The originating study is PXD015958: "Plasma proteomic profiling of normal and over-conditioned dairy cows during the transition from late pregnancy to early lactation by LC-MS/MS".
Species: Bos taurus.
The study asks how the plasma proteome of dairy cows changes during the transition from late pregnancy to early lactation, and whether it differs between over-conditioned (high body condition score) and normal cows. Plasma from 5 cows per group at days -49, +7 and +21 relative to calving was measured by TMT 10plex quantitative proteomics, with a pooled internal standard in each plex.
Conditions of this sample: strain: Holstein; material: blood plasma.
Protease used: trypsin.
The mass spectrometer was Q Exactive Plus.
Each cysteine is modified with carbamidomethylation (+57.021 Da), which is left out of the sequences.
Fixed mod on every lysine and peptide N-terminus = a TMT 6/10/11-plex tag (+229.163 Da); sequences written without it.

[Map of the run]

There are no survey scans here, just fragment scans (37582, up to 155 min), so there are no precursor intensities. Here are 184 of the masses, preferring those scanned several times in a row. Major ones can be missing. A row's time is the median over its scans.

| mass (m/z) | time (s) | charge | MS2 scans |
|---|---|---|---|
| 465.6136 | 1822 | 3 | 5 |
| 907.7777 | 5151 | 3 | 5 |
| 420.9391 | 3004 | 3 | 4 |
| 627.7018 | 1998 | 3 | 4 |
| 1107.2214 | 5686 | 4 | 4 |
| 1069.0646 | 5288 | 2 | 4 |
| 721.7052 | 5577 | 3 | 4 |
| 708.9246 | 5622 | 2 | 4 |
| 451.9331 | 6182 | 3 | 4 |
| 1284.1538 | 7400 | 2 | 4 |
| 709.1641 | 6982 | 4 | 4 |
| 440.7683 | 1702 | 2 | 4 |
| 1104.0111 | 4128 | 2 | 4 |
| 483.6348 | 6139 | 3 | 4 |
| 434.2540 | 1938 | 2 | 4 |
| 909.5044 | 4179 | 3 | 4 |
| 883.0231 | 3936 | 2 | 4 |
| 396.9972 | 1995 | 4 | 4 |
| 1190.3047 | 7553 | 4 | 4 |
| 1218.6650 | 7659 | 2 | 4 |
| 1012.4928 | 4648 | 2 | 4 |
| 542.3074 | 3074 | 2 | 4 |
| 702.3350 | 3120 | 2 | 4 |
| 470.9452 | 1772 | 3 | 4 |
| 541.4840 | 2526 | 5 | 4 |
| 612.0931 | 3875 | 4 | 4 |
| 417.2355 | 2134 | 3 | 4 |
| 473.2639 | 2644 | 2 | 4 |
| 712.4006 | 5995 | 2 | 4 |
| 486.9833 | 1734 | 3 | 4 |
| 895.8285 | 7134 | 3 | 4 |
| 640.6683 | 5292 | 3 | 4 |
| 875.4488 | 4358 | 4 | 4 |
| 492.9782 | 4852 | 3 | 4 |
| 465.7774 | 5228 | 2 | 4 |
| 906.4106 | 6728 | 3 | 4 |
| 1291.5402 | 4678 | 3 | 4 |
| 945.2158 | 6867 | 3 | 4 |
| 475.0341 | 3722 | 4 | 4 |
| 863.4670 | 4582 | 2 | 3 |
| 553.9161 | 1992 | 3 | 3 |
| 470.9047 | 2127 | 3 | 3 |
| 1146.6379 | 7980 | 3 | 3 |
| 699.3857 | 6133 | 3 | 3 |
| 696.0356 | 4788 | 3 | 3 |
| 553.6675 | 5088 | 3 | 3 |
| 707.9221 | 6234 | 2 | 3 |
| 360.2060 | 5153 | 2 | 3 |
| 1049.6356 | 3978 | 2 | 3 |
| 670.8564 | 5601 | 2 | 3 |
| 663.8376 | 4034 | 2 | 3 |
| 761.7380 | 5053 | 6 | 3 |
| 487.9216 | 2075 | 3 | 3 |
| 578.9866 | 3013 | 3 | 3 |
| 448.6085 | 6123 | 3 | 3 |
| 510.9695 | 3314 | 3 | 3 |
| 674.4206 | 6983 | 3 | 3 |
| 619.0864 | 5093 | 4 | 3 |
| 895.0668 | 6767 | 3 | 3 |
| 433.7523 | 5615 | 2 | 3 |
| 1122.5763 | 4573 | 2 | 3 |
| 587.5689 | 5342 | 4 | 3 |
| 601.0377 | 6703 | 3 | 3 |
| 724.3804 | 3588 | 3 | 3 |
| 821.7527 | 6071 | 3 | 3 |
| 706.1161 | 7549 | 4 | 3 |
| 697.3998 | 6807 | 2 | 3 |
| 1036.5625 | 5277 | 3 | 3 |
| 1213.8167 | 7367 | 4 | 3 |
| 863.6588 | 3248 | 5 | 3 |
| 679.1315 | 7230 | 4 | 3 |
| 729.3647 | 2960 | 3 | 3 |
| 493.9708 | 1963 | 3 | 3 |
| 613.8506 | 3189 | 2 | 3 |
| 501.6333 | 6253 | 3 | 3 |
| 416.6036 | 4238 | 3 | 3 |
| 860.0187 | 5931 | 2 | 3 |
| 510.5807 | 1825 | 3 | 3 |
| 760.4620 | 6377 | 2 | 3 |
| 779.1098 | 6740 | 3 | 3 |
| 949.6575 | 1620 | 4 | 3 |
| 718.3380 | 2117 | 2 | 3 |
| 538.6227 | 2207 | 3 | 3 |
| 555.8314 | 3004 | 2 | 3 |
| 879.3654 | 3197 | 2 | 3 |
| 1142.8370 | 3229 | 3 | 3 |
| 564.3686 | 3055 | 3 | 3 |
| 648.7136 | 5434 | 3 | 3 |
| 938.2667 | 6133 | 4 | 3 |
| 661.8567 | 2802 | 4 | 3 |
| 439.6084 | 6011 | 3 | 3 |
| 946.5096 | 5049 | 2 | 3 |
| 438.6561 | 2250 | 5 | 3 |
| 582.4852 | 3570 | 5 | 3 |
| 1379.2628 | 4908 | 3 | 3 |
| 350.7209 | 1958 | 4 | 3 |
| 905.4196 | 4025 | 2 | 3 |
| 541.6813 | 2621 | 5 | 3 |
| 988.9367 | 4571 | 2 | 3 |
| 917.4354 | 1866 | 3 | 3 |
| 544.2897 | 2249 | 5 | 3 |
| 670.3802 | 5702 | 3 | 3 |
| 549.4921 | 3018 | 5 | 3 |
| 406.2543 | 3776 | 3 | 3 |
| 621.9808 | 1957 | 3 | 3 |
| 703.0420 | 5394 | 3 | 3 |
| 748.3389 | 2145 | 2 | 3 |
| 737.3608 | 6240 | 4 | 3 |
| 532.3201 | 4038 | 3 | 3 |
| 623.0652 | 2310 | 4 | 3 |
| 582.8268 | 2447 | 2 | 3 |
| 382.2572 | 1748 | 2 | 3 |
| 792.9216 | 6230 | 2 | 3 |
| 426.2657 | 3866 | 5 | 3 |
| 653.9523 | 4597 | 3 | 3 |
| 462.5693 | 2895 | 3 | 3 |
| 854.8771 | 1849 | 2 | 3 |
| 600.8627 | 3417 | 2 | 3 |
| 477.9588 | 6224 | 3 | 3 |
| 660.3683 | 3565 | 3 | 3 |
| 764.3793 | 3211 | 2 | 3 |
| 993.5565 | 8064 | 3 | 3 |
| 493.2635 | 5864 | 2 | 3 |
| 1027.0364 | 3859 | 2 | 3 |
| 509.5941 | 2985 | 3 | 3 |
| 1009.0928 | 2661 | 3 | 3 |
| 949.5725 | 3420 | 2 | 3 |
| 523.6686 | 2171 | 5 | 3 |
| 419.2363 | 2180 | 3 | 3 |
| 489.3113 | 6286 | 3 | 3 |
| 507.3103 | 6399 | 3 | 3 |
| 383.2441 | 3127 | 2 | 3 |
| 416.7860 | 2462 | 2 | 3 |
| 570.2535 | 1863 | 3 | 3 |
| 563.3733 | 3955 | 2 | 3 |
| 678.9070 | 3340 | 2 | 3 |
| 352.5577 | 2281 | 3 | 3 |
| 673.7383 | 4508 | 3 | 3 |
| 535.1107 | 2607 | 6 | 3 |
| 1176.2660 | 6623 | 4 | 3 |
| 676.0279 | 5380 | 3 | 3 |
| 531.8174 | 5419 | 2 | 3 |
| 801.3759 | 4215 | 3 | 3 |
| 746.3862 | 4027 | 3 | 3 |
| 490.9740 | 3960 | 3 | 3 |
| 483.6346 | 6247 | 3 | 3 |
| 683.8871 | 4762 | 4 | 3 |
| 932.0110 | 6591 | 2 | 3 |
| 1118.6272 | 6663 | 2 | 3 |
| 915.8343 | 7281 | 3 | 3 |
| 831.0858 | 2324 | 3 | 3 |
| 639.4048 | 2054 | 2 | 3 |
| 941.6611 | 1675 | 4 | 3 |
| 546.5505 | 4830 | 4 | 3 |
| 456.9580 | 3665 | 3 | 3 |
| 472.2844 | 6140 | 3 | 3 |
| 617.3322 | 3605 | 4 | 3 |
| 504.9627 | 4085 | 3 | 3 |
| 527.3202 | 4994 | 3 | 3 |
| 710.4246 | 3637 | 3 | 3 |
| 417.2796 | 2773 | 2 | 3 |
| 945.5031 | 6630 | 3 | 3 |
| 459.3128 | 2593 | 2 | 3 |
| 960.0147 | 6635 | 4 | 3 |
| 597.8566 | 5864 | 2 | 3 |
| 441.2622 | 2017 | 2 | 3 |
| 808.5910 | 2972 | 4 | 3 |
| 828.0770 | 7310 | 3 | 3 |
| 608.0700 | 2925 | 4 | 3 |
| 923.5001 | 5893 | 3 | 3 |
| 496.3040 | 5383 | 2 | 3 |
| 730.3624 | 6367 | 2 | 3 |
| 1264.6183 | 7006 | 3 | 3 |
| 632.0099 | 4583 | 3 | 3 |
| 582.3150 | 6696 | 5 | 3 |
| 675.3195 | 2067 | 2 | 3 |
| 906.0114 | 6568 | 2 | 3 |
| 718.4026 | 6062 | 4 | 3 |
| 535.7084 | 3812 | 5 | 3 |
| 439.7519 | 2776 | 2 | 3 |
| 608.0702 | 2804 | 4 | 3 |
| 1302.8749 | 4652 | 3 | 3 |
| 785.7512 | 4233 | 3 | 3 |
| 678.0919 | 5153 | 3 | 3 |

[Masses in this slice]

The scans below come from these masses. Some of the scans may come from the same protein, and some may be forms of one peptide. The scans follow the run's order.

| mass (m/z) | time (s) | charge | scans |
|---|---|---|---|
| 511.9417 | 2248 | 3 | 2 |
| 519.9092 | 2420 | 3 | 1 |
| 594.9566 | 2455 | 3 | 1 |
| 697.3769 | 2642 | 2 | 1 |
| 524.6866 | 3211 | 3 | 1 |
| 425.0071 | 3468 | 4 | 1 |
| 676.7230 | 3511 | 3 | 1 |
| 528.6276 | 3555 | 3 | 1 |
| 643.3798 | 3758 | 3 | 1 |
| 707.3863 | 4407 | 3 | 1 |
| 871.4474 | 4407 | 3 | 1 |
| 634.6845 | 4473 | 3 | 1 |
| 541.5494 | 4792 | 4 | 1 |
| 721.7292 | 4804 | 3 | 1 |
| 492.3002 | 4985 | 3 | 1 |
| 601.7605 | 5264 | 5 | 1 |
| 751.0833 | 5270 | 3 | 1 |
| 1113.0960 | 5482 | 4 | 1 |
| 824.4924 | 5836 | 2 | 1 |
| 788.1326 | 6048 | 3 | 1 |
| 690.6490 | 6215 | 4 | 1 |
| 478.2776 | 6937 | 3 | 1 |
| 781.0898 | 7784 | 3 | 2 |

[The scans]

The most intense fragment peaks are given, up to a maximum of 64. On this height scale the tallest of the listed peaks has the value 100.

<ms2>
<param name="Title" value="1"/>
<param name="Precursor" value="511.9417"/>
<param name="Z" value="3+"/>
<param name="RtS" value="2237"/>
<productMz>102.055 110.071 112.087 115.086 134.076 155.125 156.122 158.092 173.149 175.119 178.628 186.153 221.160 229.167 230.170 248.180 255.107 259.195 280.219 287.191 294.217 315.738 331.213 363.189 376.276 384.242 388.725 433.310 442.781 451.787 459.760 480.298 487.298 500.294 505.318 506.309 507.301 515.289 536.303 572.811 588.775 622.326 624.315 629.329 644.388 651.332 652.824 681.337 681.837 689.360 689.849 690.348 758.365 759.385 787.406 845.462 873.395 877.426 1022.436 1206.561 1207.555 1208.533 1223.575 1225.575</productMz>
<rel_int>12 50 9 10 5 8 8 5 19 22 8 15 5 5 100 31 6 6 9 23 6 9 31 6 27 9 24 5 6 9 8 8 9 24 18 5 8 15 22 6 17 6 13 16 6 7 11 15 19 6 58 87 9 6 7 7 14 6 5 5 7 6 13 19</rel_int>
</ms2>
Rank 1: GPMNEDREK - 0.99
Source protein: Pregnancy zone protein (LOC506828, F1MJK3)
Fragment matches: 102.055 Imm-E; 112.087 Imm-R-17; 230.170 whole tag; 259.195 a1; 287.191 b1; 331.213 y3^2; 376.276 y1; 384.242 b2; 388.725 y4^2; 505.318 y2; 515.289 b3; 624.315 y8^2; 629.329 b4; 644.388 y3-17; 758.365 b5; 873.395 b6

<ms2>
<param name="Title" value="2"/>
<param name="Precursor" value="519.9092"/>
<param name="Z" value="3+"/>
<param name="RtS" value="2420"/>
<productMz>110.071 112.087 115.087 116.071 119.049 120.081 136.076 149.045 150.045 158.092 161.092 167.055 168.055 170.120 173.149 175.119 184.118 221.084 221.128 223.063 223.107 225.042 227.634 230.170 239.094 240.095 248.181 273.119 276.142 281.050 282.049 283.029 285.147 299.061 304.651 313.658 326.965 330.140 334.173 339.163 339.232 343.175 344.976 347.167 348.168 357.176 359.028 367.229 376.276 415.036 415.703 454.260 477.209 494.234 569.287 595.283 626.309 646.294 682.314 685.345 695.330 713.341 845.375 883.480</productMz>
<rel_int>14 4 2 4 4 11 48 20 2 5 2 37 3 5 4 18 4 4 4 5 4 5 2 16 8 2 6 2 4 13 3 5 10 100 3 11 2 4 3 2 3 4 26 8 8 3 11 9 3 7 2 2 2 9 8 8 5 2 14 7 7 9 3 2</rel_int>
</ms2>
Rank 1: HSDGSYSTFGDR - 0.99
Source protein: Pregnancy zone protein (LOC506828, F1MJK3)
Fragment matches: 110.071 Imm-H; 112.087 Imm-R-17; 120.081 Imm-F; 136.076 Imm-Y; 158.092 y1-17; 175.119 y1; 184.118 b1^2; 227.634 b2^2; 230.170 whole tag; 273.119 y2-17; 276.142 b3-18^2; 285.147 b3^2; 304.651 b4-18^2; 313.658 b4^2; 330.140 y3-17; 339.232 a1; 347.167 y3; 348.168 b5-18^2; 357.176 b5^2; 367.229 b1; 454.260 b2; 477.209 y4-17; 494.234 y4; 569.287 b3; 595.283 y5; 626.309 b4; 682.314 y6; 685.345 a5; 695.330 b5-18; 713.341 b5; 845.375 y7

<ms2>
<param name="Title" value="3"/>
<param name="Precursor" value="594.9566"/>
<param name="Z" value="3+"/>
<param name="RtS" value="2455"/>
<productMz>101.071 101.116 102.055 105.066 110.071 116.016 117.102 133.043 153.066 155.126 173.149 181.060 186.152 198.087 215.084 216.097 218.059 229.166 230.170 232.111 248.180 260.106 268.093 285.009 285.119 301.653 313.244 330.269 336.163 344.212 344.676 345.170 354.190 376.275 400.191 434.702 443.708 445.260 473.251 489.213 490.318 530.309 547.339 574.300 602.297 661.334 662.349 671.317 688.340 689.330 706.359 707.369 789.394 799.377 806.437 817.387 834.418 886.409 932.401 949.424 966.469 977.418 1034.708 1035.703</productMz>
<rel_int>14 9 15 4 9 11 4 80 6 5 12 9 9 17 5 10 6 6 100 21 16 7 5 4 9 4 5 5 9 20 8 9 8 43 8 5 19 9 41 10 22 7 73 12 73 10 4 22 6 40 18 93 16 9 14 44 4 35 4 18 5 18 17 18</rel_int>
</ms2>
Rank 1: NEESQCVCGNK - 0.99
Source protein: Pregnancy zone protein (LOC506828, F1MJK3)
Fragment matches: 101.071 Imm-Q; 102.055 Imm-E; 133.043 Imm-C(cam); 198.087 int SQ-18; 216.097 int SQ; 218.059 int CG; 230.170 whole tag; 232.111 int CV-28; 260.106 int CV; 344.212 b1; 354.190 y4^2; 376.275 y1; 445.260 a2; 473.251 b2; 490.318 y2; 530.309 y3-17; 547.339 y3; 574.300 a3; 602.297 b3; 661.334 a4; 671.317 b4-18; 689.330 b4; 707.369 y4; 789.394 a5; 799.377 b5-18; 806.437 y5; 817.387 b5; 949.424 a6; 966.469 y6; 977.418 b6

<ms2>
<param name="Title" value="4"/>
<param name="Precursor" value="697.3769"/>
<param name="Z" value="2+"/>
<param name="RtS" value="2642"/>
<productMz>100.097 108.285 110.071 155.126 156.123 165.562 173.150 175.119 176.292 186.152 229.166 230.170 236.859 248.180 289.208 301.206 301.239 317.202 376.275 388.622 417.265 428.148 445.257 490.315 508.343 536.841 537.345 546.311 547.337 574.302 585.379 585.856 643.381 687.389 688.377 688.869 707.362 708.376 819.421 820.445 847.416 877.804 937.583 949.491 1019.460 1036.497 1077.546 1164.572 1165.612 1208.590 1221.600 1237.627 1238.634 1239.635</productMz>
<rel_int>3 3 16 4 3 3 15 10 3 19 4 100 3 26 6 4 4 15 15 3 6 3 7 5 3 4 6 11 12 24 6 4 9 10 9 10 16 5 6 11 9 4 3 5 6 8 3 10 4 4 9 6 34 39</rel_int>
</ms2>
Rank 1: SQELCGNK - 0.99
Source protein: Pregnancy zone protein (LOC506828, F1MJK3)
Fragment matches: 230.170 whole tag; 289.208 a1; 317.202 b1; 376.275 y1; 417.265 a2; 445.257 b2; 490.315 y2; 546.311 a3; 547.337 y3; 574.302 b3; 687.389 b4; 688.377 precursor-18^2; 688.869 precursor-17^2; 707.362 y4; 819.421 a5; 820.445 y5; 847.416 b5; 949.491 y6; 1077.546 y7

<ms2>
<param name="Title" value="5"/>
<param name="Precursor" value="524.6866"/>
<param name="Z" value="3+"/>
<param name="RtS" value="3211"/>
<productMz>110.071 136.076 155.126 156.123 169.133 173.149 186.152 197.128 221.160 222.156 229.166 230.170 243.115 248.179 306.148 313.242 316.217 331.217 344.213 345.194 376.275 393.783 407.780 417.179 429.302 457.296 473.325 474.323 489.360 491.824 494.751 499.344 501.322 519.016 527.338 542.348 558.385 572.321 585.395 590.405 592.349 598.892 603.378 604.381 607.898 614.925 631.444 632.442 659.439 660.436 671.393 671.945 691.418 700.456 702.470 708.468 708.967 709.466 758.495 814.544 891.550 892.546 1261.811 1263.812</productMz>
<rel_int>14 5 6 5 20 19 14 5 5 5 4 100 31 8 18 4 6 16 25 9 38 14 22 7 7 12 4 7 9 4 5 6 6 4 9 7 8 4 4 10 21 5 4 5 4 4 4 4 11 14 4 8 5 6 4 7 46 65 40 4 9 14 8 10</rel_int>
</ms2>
Rank 1: NLKPATIK - 0.99
Source protein: Pregnancy zone protein (LOC506828, F1MJK3)
Fragment matches: 230.170 whole tag; 316.217 a1; 344.213 b1; 376.275 y1; 407.780 b3^2; 429.302 a2; 457.296 b2; 489.360 y2; 491.824 b5^2; 519.016 precursor-17^3; 542.348 b6^2; 558.385 y6^2; 590.405 y3; 598.892 b7^2; 614.925 y7^2; 758.495 y5; 814.544 b3

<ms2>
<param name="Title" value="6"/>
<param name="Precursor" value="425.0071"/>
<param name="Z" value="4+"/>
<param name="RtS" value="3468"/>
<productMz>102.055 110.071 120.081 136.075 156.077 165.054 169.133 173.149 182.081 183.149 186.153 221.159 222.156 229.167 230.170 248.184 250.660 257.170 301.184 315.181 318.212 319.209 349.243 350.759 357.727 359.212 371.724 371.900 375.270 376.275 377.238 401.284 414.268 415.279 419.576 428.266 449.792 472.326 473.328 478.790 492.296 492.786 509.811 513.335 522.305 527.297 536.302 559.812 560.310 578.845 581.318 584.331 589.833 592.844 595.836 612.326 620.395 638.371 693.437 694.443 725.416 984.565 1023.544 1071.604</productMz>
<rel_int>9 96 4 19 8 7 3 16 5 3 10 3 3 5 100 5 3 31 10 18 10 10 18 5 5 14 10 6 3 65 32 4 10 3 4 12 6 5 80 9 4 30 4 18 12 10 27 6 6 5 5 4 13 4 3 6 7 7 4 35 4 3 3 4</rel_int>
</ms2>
Rank 1: RNELLESLHK - 0.99
Source protein: Pregnancy zone protein (LOC506828, F1MJK3)
Fragment matches: 102.055 Imm-E; 110.071 Imm-H; 230.170 whole tag; 250.660 b2^2; 257.170 y2^2; 315.181 b3^2; 371.724 b4^2; 376.275 y1; 428.266 b5^2; 492.786 b6^2; 513.335 y2; 527.297 b7-18^2; 536.302 b7^2; 584.331 b8-17^2; 592.844 b8^2; 612.326 b3-17; 725.416 b4-17; 984.565 b6; 1071.604 b7

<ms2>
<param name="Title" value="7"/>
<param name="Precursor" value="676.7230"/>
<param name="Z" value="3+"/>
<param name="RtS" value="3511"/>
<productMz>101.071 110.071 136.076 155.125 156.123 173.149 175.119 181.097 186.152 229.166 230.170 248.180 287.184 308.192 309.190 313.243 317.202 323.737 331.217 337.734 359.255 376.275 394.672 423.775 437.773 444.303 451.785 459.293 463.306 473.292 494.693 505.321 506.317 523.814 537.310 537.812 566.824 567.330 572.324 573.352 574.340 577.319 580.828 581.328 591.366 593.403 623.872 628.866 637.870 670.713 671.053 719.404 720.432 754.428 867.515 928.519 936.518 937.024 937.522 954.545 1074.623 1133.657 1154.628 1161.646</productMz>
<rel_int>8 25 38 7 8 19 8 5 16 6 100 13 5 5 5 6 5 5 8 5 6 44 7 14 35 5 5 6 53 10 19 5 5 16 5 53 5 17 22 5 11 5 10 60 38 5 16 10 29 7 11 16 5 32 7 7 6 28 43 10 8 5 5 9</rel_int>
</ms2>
Rank 1: SKAEAESLYQSK - 0.99
Source protein: Keratin, type II cytoskeletal 1 (KRT1, P04264, Homo sapiens) (or a close relative), a common contaminant
Fragment matches: 101.071 Imm-Q; 136.076 Imm-Y; 230.170 whole tag; 287.184 y3-18^2; 317.202 b1; 337.734 b2^2; 376.275 y1; 437.773 b4^2; 463.306 y2; 473.292 b5^2; 537.812 b6^2; 572.324 b7-18^2; 573.352 y3-18; 574.340 y3-17; 581.328 b7^2; 591.366 y3; 628.866 b8-18^2; 637.870 b8^2; 670.713 precursor-18^3; 671.053 precursor-17^3; 719.404 b9^2; 754.428 y4; 867.515 y5; 937.522 y6-17; 954.545 y6; 1074.623 b6; 1133.657 a7; 1154.628 y8; 1161.646 b7

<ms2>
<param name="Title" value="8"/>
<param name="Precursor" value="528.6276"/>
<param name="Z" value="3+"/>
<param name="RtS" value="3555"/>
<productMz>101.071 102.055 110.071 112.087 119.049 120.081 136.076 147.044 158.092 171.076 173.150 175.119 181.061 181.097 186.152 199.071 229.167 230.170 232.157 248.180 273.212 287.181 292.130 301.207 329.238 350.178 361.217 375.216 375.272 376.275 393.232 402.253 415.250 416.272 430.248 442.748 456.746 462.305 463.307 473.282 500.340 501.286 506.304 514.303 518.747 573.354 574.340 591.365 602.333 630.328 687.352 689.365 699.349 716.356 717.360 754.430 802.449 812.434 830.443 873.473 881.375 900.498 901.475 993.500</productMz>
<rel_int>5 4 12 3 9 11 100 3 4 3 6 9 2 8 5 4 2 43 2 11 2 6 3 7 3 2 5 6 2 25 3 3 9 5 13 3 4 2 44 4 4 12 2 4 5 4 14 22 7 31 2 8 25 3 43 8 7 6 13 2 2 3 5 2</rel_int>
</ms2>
Relative to scan 7, the neutral mass is about 444.29 Da lighter. Shared peaks include that scan's y1, y2, y3 and y4. Moved by the same mass: scan 7's b6 to 630.328 (b4 here), b7 to 717.360 (b5 here).
Rank 1: AEAESLYQSK - 0.99
Source protein: Keratin, type II cytoskeletal 1 (KRT1, P04264, Homo sapiens) (or a close relative), a common contaminant
Fragment matches: 101.071 Imm-Q; 102.055 Imm-E; 136.076 Imm-Y; 230.170 whole tag; 232.157 y2^2; 273.212 a1; 287.181 y3-18^2; 292.130 int YQ; 301.207 b1; 376.275 y1; 402.253 a2; 430.248 b2; 463.307 y2; 501.286 b3; 573.354 y3-18; 574.340 y3-17; 591.365 y3; 602.333 a4; 630.328 b4; 689.365 a5; 699.349 b5-18; 717.360 b5; 754.430 y4; 802.449 a6; 812.434 b6-18; 830.443 b6; 993.500 b7

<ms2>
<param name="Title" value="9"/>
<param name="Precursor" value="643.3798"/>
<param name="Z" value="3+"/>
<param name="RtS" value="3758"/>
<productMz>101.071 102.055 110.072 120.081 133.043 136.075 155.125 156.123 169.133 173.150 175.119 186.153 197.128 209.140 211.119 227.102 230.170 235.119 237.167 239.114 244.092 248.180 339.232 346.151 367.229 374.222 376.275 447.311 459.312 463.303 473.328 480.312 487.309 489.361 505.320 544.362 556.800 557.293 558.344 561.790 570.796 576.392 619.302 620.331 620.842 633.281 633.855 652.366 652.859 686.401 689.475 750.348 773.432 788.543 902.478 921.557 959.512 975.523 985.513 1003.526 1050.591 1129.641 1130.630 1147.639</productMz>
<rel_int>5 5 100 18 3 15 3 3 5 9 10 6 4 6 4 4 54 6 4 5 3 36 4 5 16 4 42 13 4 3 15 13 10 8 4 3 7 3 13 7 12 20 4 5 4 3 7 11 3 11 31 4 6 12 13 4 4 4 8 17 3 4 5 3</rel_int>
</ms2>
Rank 1: GSIAQSETHVLSIK - 0.99
Source protein: Pregnancy zone protein (LOC506828, F1MJK3)
Fragment matches: 101.071 Imm-Q; 102.055 Imm-E; 110.072 Imm-H; 211.119 int TH-28; 230.170 whole tag; 239.114 int TH; 374.222 b2; 376.275 y1; 459.312 a3; 463.303 y6^2; 487.309 b3; 489.361 y2; 505.320 y7-17^2; 558.344 b4; 561.790 b9-18^2; 570.796 b9^2; 576.392 y3; 620.331 b10^2; 686.401 b5; 689.475 y4; 773.432 b6; 788.543 y5; 902.478 b7; 985.513 b8-18; 1003.526 b8

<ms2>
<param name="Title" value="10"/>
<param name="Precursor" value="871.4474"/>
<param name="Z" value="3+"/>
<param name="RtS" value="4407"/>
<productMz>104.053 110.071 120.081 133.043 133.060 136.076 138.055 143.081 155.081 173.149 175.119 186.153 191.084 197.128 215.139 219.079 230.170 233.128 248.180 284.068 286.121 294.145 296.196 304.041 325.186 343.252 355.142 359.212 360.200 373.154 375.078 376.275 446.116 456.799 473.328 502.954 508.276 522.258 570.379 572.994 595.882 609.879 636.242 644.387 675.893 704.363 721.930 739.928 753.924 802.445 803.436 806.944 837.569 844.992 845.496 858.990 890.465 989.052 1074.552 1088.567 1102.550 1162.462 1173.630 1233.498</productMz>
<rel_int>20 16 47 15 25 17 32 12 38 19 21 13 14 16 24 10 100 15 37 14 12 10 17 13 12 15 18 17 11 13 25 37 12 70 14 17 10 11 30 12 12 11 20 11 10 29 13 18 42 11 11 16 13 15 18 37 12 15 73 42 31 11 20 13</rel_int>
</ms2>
Rank 1: IHKPHFCQPLPYPGMSMN - 0.80
Source protein: Pregnancy zone protein (LOC506828, F1MJK3), if the peptide is right
Fragment matches: 104.053 Imm-M; 110.071 Imm-H; 120.081 Imm-F; 133.043 Imm-C(cam); 133.060 y1; 136.076 Imm-Y; 230.170 whole tag; 286.121 int PGM; 343.252 b1; 373.154 int PGMS; 609.879 b6^2; 636.242 y6; 753.924 b8^2; 802.445 b9^2; 837.569 b3; 858.990 b10^2; 989.052 b12^2

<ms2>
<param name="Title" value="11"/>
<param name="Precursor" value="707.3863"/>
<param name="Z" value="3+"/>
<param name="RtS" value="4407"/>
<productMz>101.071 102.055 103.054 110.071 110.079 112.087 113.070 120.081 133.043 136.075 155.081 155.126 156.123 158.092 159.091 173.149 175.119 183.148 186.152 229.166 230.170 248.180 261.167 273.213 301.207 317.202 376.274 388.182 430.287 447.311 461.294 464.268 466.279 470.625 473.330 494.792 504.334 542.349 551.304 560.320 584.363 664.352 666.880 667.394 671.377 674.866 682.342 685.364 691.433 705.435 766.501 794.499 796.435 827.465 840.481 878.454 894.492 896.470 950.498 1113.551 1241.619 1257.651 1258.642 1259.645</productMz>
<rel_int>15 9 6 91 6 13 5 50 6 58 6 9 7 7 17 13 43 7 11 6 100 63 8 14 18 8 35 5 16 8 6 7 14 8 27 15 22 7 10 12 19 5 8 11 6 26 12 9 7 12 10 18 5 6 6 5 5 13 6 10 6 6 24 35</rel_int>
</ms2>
Rank 1: SLPGPIHGM(+15.99)ATPLAGIDAR selected as M+1 - 0.40; else SLPGPIHGMATP(+15.99)LAGIDAR selected as M+1 - 0.05
Source protein: Pregnancy zone protein (LOC506828, F1MJK3), if the peptide is right
Fragment matches (first sequence): 110.071 Imm-H; 112.087 Imm-R-17; 158.092 y1-17; 175.119 y1; 230.170 whole tag; 317.202 b1; 430.287 b2; 466.279 b7^2; 494.792 b8^2; 584.363 b4; 766.501 a6; 794.499 b6; 896.470 y9-17

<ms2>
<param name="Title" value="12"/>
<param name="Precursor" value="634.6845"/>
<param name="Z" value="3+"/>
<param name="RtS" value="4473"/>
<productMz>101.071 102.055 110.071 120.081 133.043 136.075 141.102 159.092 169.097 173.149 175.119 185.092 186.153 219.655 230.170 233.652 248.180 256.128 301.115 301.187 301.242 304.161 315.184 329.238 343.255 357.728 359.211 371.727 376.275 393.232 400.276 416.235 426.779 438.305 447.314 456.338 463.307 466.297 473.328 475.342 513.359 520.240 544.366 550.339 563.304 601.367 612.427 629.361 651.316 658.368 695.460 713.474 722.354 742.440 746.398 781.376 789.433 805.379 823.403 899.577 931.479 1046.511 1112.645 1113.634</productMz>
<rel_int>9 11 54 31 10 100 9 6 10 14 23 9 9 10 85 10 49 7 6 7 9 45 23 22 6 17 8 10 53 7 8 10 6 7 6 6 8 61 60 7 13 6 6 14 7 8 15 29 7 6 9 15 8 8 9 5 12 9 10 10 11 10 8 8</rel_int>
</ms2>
Rank 1: VHYILN(+0.98)GQILTDER selected as M+1 - 0.90
Source protein: Pregnancy zone protein (LOC506828, F1MJK3)
Fragment matches: 101.071 Imm-Q; 102.055 Imm-E; 110.071 Imm-H; 136.075 Imm-Y; 175.119 y1; 230.170 whole tag; 233.652 b2^2; 301.115 int N(+0.98)GQ; 301.242 a1; 304.161 y2; 315.184 b3^2; 329.238 b1; 371.727 b4^2; 438.305 a2; 466.297 b2; 520.240 y4; 601.367 a3; 629.361 b3; 742.440 b4; 746.398 y6; 931.479 y8; 1046.511 y9

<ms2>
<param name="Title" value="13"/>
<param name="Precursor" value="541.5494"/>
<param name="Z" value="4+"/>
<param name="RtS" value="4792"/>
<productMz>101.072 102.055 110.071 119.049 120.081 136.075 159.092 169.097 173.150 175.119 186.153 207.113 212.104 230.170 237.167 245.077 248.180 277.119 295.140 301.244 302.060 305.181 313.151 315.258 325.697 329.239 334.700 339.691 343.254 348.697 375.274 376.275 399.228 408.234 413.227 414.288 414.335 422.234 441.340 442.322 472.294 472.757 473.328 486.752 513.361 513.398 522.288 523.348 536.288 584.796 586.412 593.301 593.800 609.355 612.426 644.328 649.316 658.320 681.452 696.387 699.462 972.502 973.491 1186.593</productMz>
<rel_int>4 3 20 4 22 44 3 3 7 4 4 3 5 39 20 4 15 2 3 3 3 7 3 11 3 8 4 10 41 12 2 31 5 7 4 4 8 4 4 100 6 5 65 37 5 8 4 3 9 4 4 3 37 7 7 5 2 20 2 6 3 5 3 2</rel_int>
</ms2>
Rank 1: IEHSFEVDEYVLPK - 0.99
Source protein: Pregnancy zone protein (LOC506828, F1MJK3)
Fragment matches: 102.055 Imm-E; 110.071 Imm-H; 120.081 Imm-F; 136.075 Imm-Y; 230.170 whole tag; 237.167 y2^2; 245.077 int DE; 277.119 int FE; 305.181 b3^2; 315.258 a1; 339.691 b4-18^2; 343.254 b1; 348.697 b4^2; 376.275 y1; 413.227 b5-18^2; 422.234 b5^2; 472.294 b2; 473.328 y2; 486.752 b6^2; 536.288 b7^2; 584.796 b8-18^2; 586.412 y3; 593.800 b8^2; 609.355 b3; 649.316 b9-18^2; 658.320 b9^2; 696.387 b4; 972.502 b6; 1186.593 b8

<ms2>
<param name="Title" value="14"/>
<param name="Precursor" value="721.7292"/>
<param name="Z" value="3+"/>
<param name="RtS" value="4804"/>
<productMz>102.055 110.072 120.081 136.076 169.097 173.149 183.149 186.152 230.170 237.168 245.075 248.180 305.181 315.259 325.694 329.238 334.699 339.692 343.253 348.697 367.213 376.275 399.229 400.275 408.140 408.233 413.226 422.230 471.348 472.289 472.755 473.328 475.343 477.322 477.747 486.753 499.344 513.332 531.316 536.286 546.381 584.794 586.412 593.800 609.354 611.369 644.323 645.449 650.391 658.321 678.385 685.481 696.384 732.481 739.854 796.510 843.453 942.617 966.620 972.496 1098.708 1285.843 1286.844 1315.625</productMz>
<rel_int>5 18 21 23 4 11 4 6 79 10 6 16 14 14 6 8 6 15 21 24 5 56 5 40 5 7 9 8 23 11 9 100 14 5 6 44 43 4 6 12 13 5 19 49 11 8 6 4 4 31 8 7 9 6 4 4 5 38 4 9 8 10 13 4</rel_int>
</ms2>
The same neutral mass as scan 13, at another charge and at about the same time. The peaks in common include that scan's b6^2, b7^2, b8^2, b9^2, y1, y2, y2^2 and y3.
Rank 1: IEHSFEVDEYVLPK - 0.99
Source protein: Pregnancy zone protein (LOC506828, F1MJK3)
Fragment matches: 102.055 Imm-E; 110.072 Imm-H; 120.081 Imm-F; 136.076 Imm-Y; 230.170 whole tag; 237.168 y2^2; 245.075 int DE; 305.181 b3^2; 315.259 a1; 339.692 b4-18^2; 343.253 b1; 348.697 b4^2; 376.275 y1; 408.140 int DEY; 413.226 b5-18^2; 422.230 b5^2; 473.328 y2; 477.747 b6-18^2; 486.753 b6^2; 536.286 b7^2; 584.794 b8-18^2; 586.412 y3; 593.800 b8^2; 609.354 b3; 658.321 b9^2; 685.481 y4; 696.384 b4; 739.854 b10^2; 843.453 b5; 972.496 b6; 1315.625 b9

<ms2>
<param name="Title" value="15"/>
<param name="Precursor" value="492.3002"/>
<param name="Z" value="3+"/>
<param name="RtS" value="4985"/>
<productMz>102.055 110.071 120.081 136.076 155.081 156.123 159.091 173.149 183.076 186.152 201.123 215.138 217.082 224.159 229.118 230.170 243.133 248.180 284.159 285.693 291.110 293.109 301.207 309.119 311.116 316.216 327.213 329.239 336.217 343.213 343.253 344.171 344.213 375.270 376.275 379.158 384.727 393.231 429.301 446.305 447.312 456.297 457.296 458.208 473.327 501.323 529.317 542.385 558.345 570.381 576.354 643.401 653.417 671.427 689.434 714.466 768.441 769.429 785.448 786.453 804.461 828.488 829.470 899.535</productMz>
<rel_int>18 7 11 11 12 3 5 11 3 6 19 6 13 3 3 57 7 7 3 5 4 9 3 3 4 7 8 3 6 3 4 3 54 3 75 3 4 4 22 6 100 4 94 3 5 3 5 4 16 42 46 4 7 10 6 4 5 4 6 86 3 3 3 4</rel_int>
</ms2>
Rank 1: NLLTDLEAK - 0.99
Source protein: Pregnancy zone protein (LOC506828, F1MJK3)
Fragment matches: 102.055 Imm-E; 201.123 int DL-28; 215.138 int LT; 217.082 int TD; 224.159 y2^2; 229.118 int DL; 230.170 whole tag; 243.133 int LE; 316.216 a1; 336.217 y4-18^2; 344.213 b1; 376.275 y1; 429.301 a2; 447.312 y2; 457.296 b2; 542.385 a3; 558.345 y3-18; 570.381 b3; 576.354 y3; 653.417 b4-18; 671.427 b4; 689.434 y4; 768.441 b5-18; 769.429 b5-17; 786.453 b5; 804.461 y5; 899.535 b6

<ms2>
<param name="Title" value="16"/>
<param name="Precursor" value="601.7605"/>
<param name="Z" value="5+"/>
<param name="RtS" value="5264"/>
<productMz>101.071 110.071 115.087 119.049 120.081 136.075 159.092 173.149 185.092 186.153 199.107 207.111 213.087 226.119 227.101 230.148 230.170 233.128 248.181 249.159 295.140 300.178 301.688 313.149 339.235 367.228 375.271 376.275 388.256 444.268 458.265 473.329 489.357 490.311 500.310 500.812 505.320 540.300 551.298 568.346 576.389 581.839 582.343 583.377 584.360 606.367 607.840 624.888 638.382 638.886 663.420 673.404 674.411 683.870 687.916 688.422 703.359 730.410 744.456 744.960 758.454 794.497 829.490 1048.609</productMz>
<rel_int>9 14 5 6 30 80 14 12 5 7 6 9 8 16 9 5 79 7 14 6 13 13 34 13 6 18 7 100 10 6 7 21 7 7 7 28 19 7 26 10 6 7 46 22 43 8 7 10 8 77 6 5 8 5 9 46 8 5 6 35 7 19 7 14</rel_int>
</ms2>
Rank 1: TSKPQYLVLVPSQLYAGVPEK - 0.99
Source protein: Pregnancy zone protein (LOC506828, F1MJK3)
Fragment matches: 101.071 Imm-Q; 136.075 Imm-Y; 185.092 int PS; 199.107 int PE-28; 226.119 int PQ; 227.101 int PE; 230.170 whole tag; 295.140 int PSQ-18; 301.688 y3^2; 313.149 int PSQ; 376.275 y1; 388.256 b3^2; 500.812 b5^2; 505.320 y2; 582.343 b6^2; 583.377 int KPQ; 584.360 y3-18; 638.886 b7^2; 688.422 b8^2; 744.960 b9^2; 758.454 y5; 794.497 b10^2; 829.490 y6

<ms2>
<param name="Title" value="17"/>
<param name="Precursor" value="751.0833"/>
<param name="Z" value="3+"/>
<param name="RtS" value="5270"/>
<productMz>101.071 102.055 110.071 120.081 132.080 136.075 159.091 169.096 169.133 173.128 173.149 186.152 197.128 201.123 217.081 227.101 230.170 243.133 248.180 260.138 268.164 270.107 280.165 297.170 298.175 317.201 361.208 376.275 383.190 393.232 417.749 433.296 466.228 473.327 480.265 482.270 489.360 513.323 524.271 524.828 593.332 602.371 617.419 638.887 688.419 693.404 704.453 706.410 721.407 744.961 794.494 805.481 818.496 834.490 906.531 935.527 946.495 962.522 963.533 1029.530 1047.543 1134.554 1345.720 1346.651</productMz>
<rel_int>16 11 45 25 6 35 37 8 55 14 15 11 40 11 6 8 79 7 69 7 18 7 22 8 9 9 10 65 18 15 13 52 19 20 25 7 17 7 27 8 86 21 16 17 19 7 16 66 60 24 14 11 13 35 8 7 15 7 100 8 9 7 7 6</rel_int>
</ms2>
Rank 1: SYIQLEPVADTVICGK - 0.99
Source protein: Pregnancy zone protein (LOC506828, F1MJK3)
Fragment matches: 101.071 Imm-Q; 102.055 Imm-E; 136.075 Imm-Y; 230.170 whole tag; 268.164 int PVA; 297.170 y3^2; 317.201 b1; 376.275 y1; 383.190 int PVAD; 433.296 y2; 480.265 b2; 593.332 y3; 706.410 y4; 721.407 b4; 805.481 y5; 834.490 b5; 906.531 y6; 963.533 b6; 1345.720 b10

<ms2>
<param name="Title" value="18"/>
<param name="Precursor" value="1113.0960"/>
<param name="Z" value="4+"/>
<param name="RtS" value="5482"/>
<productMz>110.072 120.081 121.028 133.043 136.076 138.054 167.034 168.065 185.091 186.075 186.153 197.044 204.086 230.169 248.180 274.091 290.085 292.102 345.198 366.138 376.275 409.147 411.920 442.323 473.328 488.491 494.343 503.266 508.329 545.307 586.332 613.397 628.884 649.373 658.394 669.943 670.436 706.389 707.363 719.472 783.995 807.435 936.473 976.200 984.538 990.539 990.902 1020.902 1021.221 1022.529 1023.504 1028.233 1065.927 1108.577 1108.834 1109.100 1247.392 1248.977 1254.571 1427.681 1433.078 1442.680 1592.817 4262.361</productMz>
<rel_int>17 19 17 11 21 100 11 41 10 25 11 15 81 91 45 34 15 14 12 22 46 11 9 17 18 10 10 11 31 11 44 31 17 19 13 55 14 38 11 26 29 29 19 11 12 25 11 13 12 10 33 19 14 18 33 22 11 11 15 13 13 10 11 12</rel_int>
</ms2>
Rank 1: DTVIKPLLVEPEGIEREETFNTLLCASETGGSEK - 0.99
Source protein: Pregnancy zone protein (LOC506828, F1MJK3)
Fragment matches: 120.081 Imm-F; 133.043 Imm-C(cam); 230.169 whole tag; 345.198 b1; 376.275 y1; 508.329 b5^2; 545.307 b3; 613.397 b7^2; 649.373 y4; 658.394 b4; 669.943 b8^2; 706.389 y5; 719.472 b9^2; 783.995 b10^2; 807.435 y6; 936.473 y7; 990.539 b22^3; 1023.504 y8; 1028.233 b23^3; 1065.927 b24^3; 1108.577 precursor-18^4; 1108.834 precursor-17^4; 1254.571 y10

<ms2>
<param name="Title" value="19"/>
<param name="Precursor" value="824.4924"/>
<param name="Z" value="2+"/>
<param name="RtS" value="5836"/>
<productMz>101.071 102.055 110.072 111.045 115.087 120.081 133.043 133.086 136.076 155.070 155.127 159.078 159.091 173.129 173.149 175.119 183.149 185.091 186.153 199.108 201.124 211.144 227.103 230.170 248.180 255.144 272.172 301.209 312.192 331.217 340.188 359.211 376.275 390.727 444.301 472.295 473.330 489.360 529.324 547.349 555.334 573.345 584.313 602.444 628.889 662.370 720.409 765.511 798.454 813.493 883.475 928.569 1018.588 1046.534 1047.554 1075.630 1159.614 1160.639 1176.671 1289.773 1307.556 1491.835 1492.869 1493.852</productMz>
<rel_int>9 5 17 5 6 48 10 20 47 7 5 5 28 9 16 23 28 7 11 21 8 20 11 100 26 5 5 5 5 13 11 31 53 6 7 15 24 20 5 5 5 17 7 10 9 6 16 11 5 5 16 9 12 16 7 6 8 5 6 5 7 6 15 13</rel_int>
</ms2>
Rank 1: ELTFYYLIK - 0.99
Source protein: Pregnancy zone protein (LOC506828, F1MJK3)
Fragment matches: 102.055 Imm-E; 120.081 Imm-F; 136.076 Imm-Y; 230.170 whole tag; 331.217 a1; 359.211 b1; 376.275 y1; 444.301 a2; 472.295 b2; 489.360 y2; 555.334 b3-18; 573.345 b3; 602.444 y3; 720.409 b4; 765.511 y4; 883.475 b5; 928.569 y5; 1046.534 b6; 1075.630 y6; 1159.614 b7; 1176.671 y7; 1289.773 y8

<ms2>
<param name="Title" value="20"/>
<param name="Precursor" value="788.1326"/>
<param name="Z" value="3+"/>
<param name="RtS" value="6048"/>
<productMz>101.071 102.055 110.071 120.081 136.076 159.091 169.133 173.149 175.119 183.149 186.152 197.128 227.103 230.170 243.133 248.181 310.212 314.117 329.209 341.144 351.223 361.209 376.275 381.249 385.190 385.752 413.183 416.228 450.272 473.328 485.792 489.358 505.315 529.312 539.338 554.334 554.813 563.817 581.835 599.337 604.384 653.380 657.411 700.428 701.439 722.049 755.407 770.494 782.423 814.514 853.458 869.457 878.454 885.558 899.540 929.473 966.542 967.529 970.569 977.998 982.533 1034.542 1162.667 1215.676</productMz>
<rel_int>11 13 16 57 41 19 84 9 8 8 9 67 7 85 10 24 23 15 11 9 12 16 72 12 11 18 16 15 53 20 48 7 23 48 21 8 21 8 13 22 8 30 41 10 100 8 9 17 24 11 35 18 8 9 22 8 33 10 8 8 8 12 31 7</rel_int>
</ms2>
Rank 1: VSIQLEASSAFLAIPVEK selected as M+2 - 0.99
Source protein: Pregnancy zone protein (LOC506828, F1MJK3)
Fragment matches: 101.071 Imm-Q; 102.055 Imm-E; 120.081 Imm-F; 230.170 whole tag; 310.212 int IPV; 351.223 y4^2; 376.275 y1; 381.249 int AIPV; 505.315 y2; 604.384 y3; 657.411 b4; 701.439 y4; 770.494 b5; 814.514 y5; 885.558 y6; 899.540 b6; 970.569 b7; 1215.676 b10

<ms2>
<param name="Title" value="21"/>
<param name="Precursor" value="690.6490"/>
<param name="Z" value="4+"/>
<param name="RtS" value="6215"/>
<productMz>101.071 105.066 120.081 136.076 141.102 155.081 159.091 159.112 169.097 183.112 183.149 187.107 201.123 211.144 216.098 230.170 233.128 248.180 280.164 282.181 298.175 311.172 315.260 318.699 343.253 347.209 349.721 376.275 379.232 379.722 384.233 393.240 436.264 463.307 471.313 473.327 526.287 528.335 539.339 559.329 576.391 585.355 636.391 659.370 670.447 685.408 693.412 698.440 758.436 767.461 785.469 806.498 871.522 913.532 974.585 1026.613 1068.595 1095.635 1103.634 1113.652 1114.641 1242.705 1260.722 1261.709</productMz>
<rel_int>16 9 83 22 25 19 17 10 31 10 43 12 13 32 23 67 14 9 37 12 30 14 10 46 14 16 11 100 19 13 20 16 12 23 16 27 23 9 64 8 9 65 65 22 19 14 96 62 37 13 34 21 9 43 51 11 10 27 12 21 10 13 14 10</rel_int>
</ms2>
Rank 1: LQGGLSQLSFPLSVEPALGPYK - 0.99
Source protein: Pregnancy zone protein (LOC506828, F1MJK3)
Fragment matches: 101.071 Imm-Q; 120.081 Imm-F; 136.076 Imm-Y; 141.102 int PA-28; 155.081 int GP; 159.112 int SV-28; 169.097 int PA; 183.112 int LS-18; 183.149 int PL-28; 187.107 int SV; 201.123 int LS; 211.144 int PL; 216.098 int SQ; 230.170 whole tag; 280.164 int PLS-18; 282.181 int PAL; 298.175 int PLS; 315.260 a1; 318.699 y3^2; 343.253 b1; 347.209 y4^2; 376.275 y1; 471.313 b2; 526.287 int PLSVE; 528.335 b3; 539.339 y2; 585.355 b4; 636.391 y3; 670.447 a5; 693.412 y4; 698.440 b5; 767.461 b6-18; 785.469 b6; 806.498 y5; 913.532 b7; 974.585 y7; 1026.613 b8; 1095.635 b9-18; 1103.634 y8; 1113.652 b9; 1242.705 b10-18; 1260.722 b10

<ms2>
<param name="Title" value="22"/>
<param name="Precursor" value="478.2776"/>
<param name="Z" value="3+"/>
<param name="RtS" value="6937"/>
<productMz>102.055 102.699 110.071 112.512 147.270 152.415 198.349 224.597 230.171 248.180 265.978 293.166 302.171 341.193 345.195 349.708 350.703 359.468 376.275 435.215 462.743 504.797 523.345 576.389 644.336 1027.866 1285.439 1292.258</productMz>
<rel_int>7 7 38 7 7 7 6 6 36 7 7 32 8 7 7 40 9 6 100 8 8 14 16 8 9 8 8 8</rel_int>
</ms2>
Rank 1: VPSGQTFPTIR selected as M+1 - 0.60
Source protein: Protein piccolo (PCLO, F1N415), if the peptide is right
Fragment matches: 230.171 whole tag

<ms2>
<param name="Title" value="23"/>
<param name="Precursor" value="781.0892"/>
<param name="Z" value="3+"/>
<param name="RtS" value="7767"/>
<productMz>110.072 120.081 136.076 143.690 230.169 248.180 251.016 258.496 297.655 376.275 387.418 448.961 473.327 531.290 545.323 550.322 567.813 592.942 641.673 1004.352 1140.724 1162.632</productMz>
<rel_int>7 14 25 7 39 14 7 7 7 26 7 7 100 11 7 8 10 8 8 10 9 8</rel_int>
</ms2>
Rank 1: no confident match

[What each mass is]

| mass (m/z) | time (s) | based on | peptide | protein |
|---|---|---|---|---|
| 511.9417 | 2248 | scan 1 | GPMNEDREK | Pregnancy zone protein (F1MJK3) |
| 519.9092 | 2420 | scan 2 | HSDGSYSTFGDR | Pregnancy zone protein (F1MJK3) |
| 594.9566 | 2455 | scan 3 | NEESQCVCGNK | Pregnancy zone protein (F1MJK3) |
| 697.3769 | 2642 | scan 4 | SQELCGNK | Pregnancy zone protein (F1MJK3) |
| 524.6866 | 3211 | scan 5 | NLKPATIK | Pregnancy zone protein (F1MJK3) |
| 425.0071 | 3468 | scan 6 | RNELLESLHK | Pregnancy zone protein (F1MJK3) |
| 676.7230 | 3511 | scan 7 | SKAEAESLYQSK | KRT1 of Homo sapiens (or a close relative), a contaminant |
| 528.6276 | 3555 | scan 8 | AEAESLYQSK | KRT1 of Homo sapiens (or a close relative), a contaminant |
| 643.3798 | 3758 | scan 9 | GSIAQSETHVLSIK | Pregnancy zone protein (F1MJK3) |
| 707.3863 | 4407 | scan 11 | SLPGPIHGM(+15.99)ATPLAGIDAR selected as M+1 (only a guess) | Pregnancy zone protein (F1MJK3), if the peptide is right |
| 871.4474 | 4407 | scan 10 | IHKPHFCQPLPYPGMSMN (uncertain) | Pregnancy zone protein (F1MJK3), if the peptide is right |
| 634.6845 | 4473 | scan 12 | VHYILN(+0.98)GQILTDER selected as M+1 | Pregnancy zone protein (F1MJK3) |
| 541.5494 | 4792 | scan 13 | IEHSFEVDEYVLPK | Pregnancy zone protein (F1MJK3) |
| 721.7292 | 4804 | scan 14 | IEHSFEVDEYVLPK | Pregnancy zone protein (F1MJK3) |
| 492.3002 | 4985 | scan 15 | NLLTDLEAK | Pregnancy zone protein (F1MJK3) |
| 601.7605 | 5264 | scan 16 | TSKPQYLVLVPSQLYAGVPEK | Pregnancy zone protein (F1MJK3) |
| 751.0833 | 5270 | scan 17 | SYIQLEPVADTVICGK | Pregnancy zone protein (F1MJK3) |
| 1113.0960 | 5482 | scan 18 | DTVIKPLLVEPEGIEREETFNTLLCASETGGSEK | Pregnancy zone protein (F1MJK3) |
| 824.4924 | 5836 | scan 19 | ELTFYYLIK | Pregnancy zone protein (F1MJK3) |
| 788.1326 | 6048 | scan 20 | VSIQLEASSAFLAIPVEK selected as M+2 | Pregnancy zone protein (F1MJK3) |
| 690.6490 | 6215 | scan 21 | LQGGLSQLSFPLSVEPALGPYK | Pregnancy zone protein (F1MJK3) |
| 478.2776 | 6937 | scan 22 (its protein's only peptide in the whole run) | VPSGQTFPTIR selected as M+1 (uncertain) | PCLO, if the peptide is right (rests on one peptide) |
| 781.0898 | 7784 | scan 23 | unassigned | - |

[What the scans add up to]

- Scans 1, 2, 3, 4, 5, 6, 9, 12, 13, 14, 15, 16, 17, 18, 19, 20 and 21: 16 peptides of Pregnancy zone protein (LOC506828, F1MJK3). These scans cover residues 25-45, 71-79, 178-199, 210-223, 453-468, 474-496, 499-512, 630-638, 839-867, 894-901, 912-945, 1035-1046, 1177-1186 and 1456-1463 of its 1491 residues. Scans 10 and 11 may belong here too.
- Scans 7 and 8: 2 peptides of Keratin, type II cytoskeletal 1 (KRT1, P04264, Homo sapiens), a common contaminant. These scans cover residues 365-376 of its 644 residues.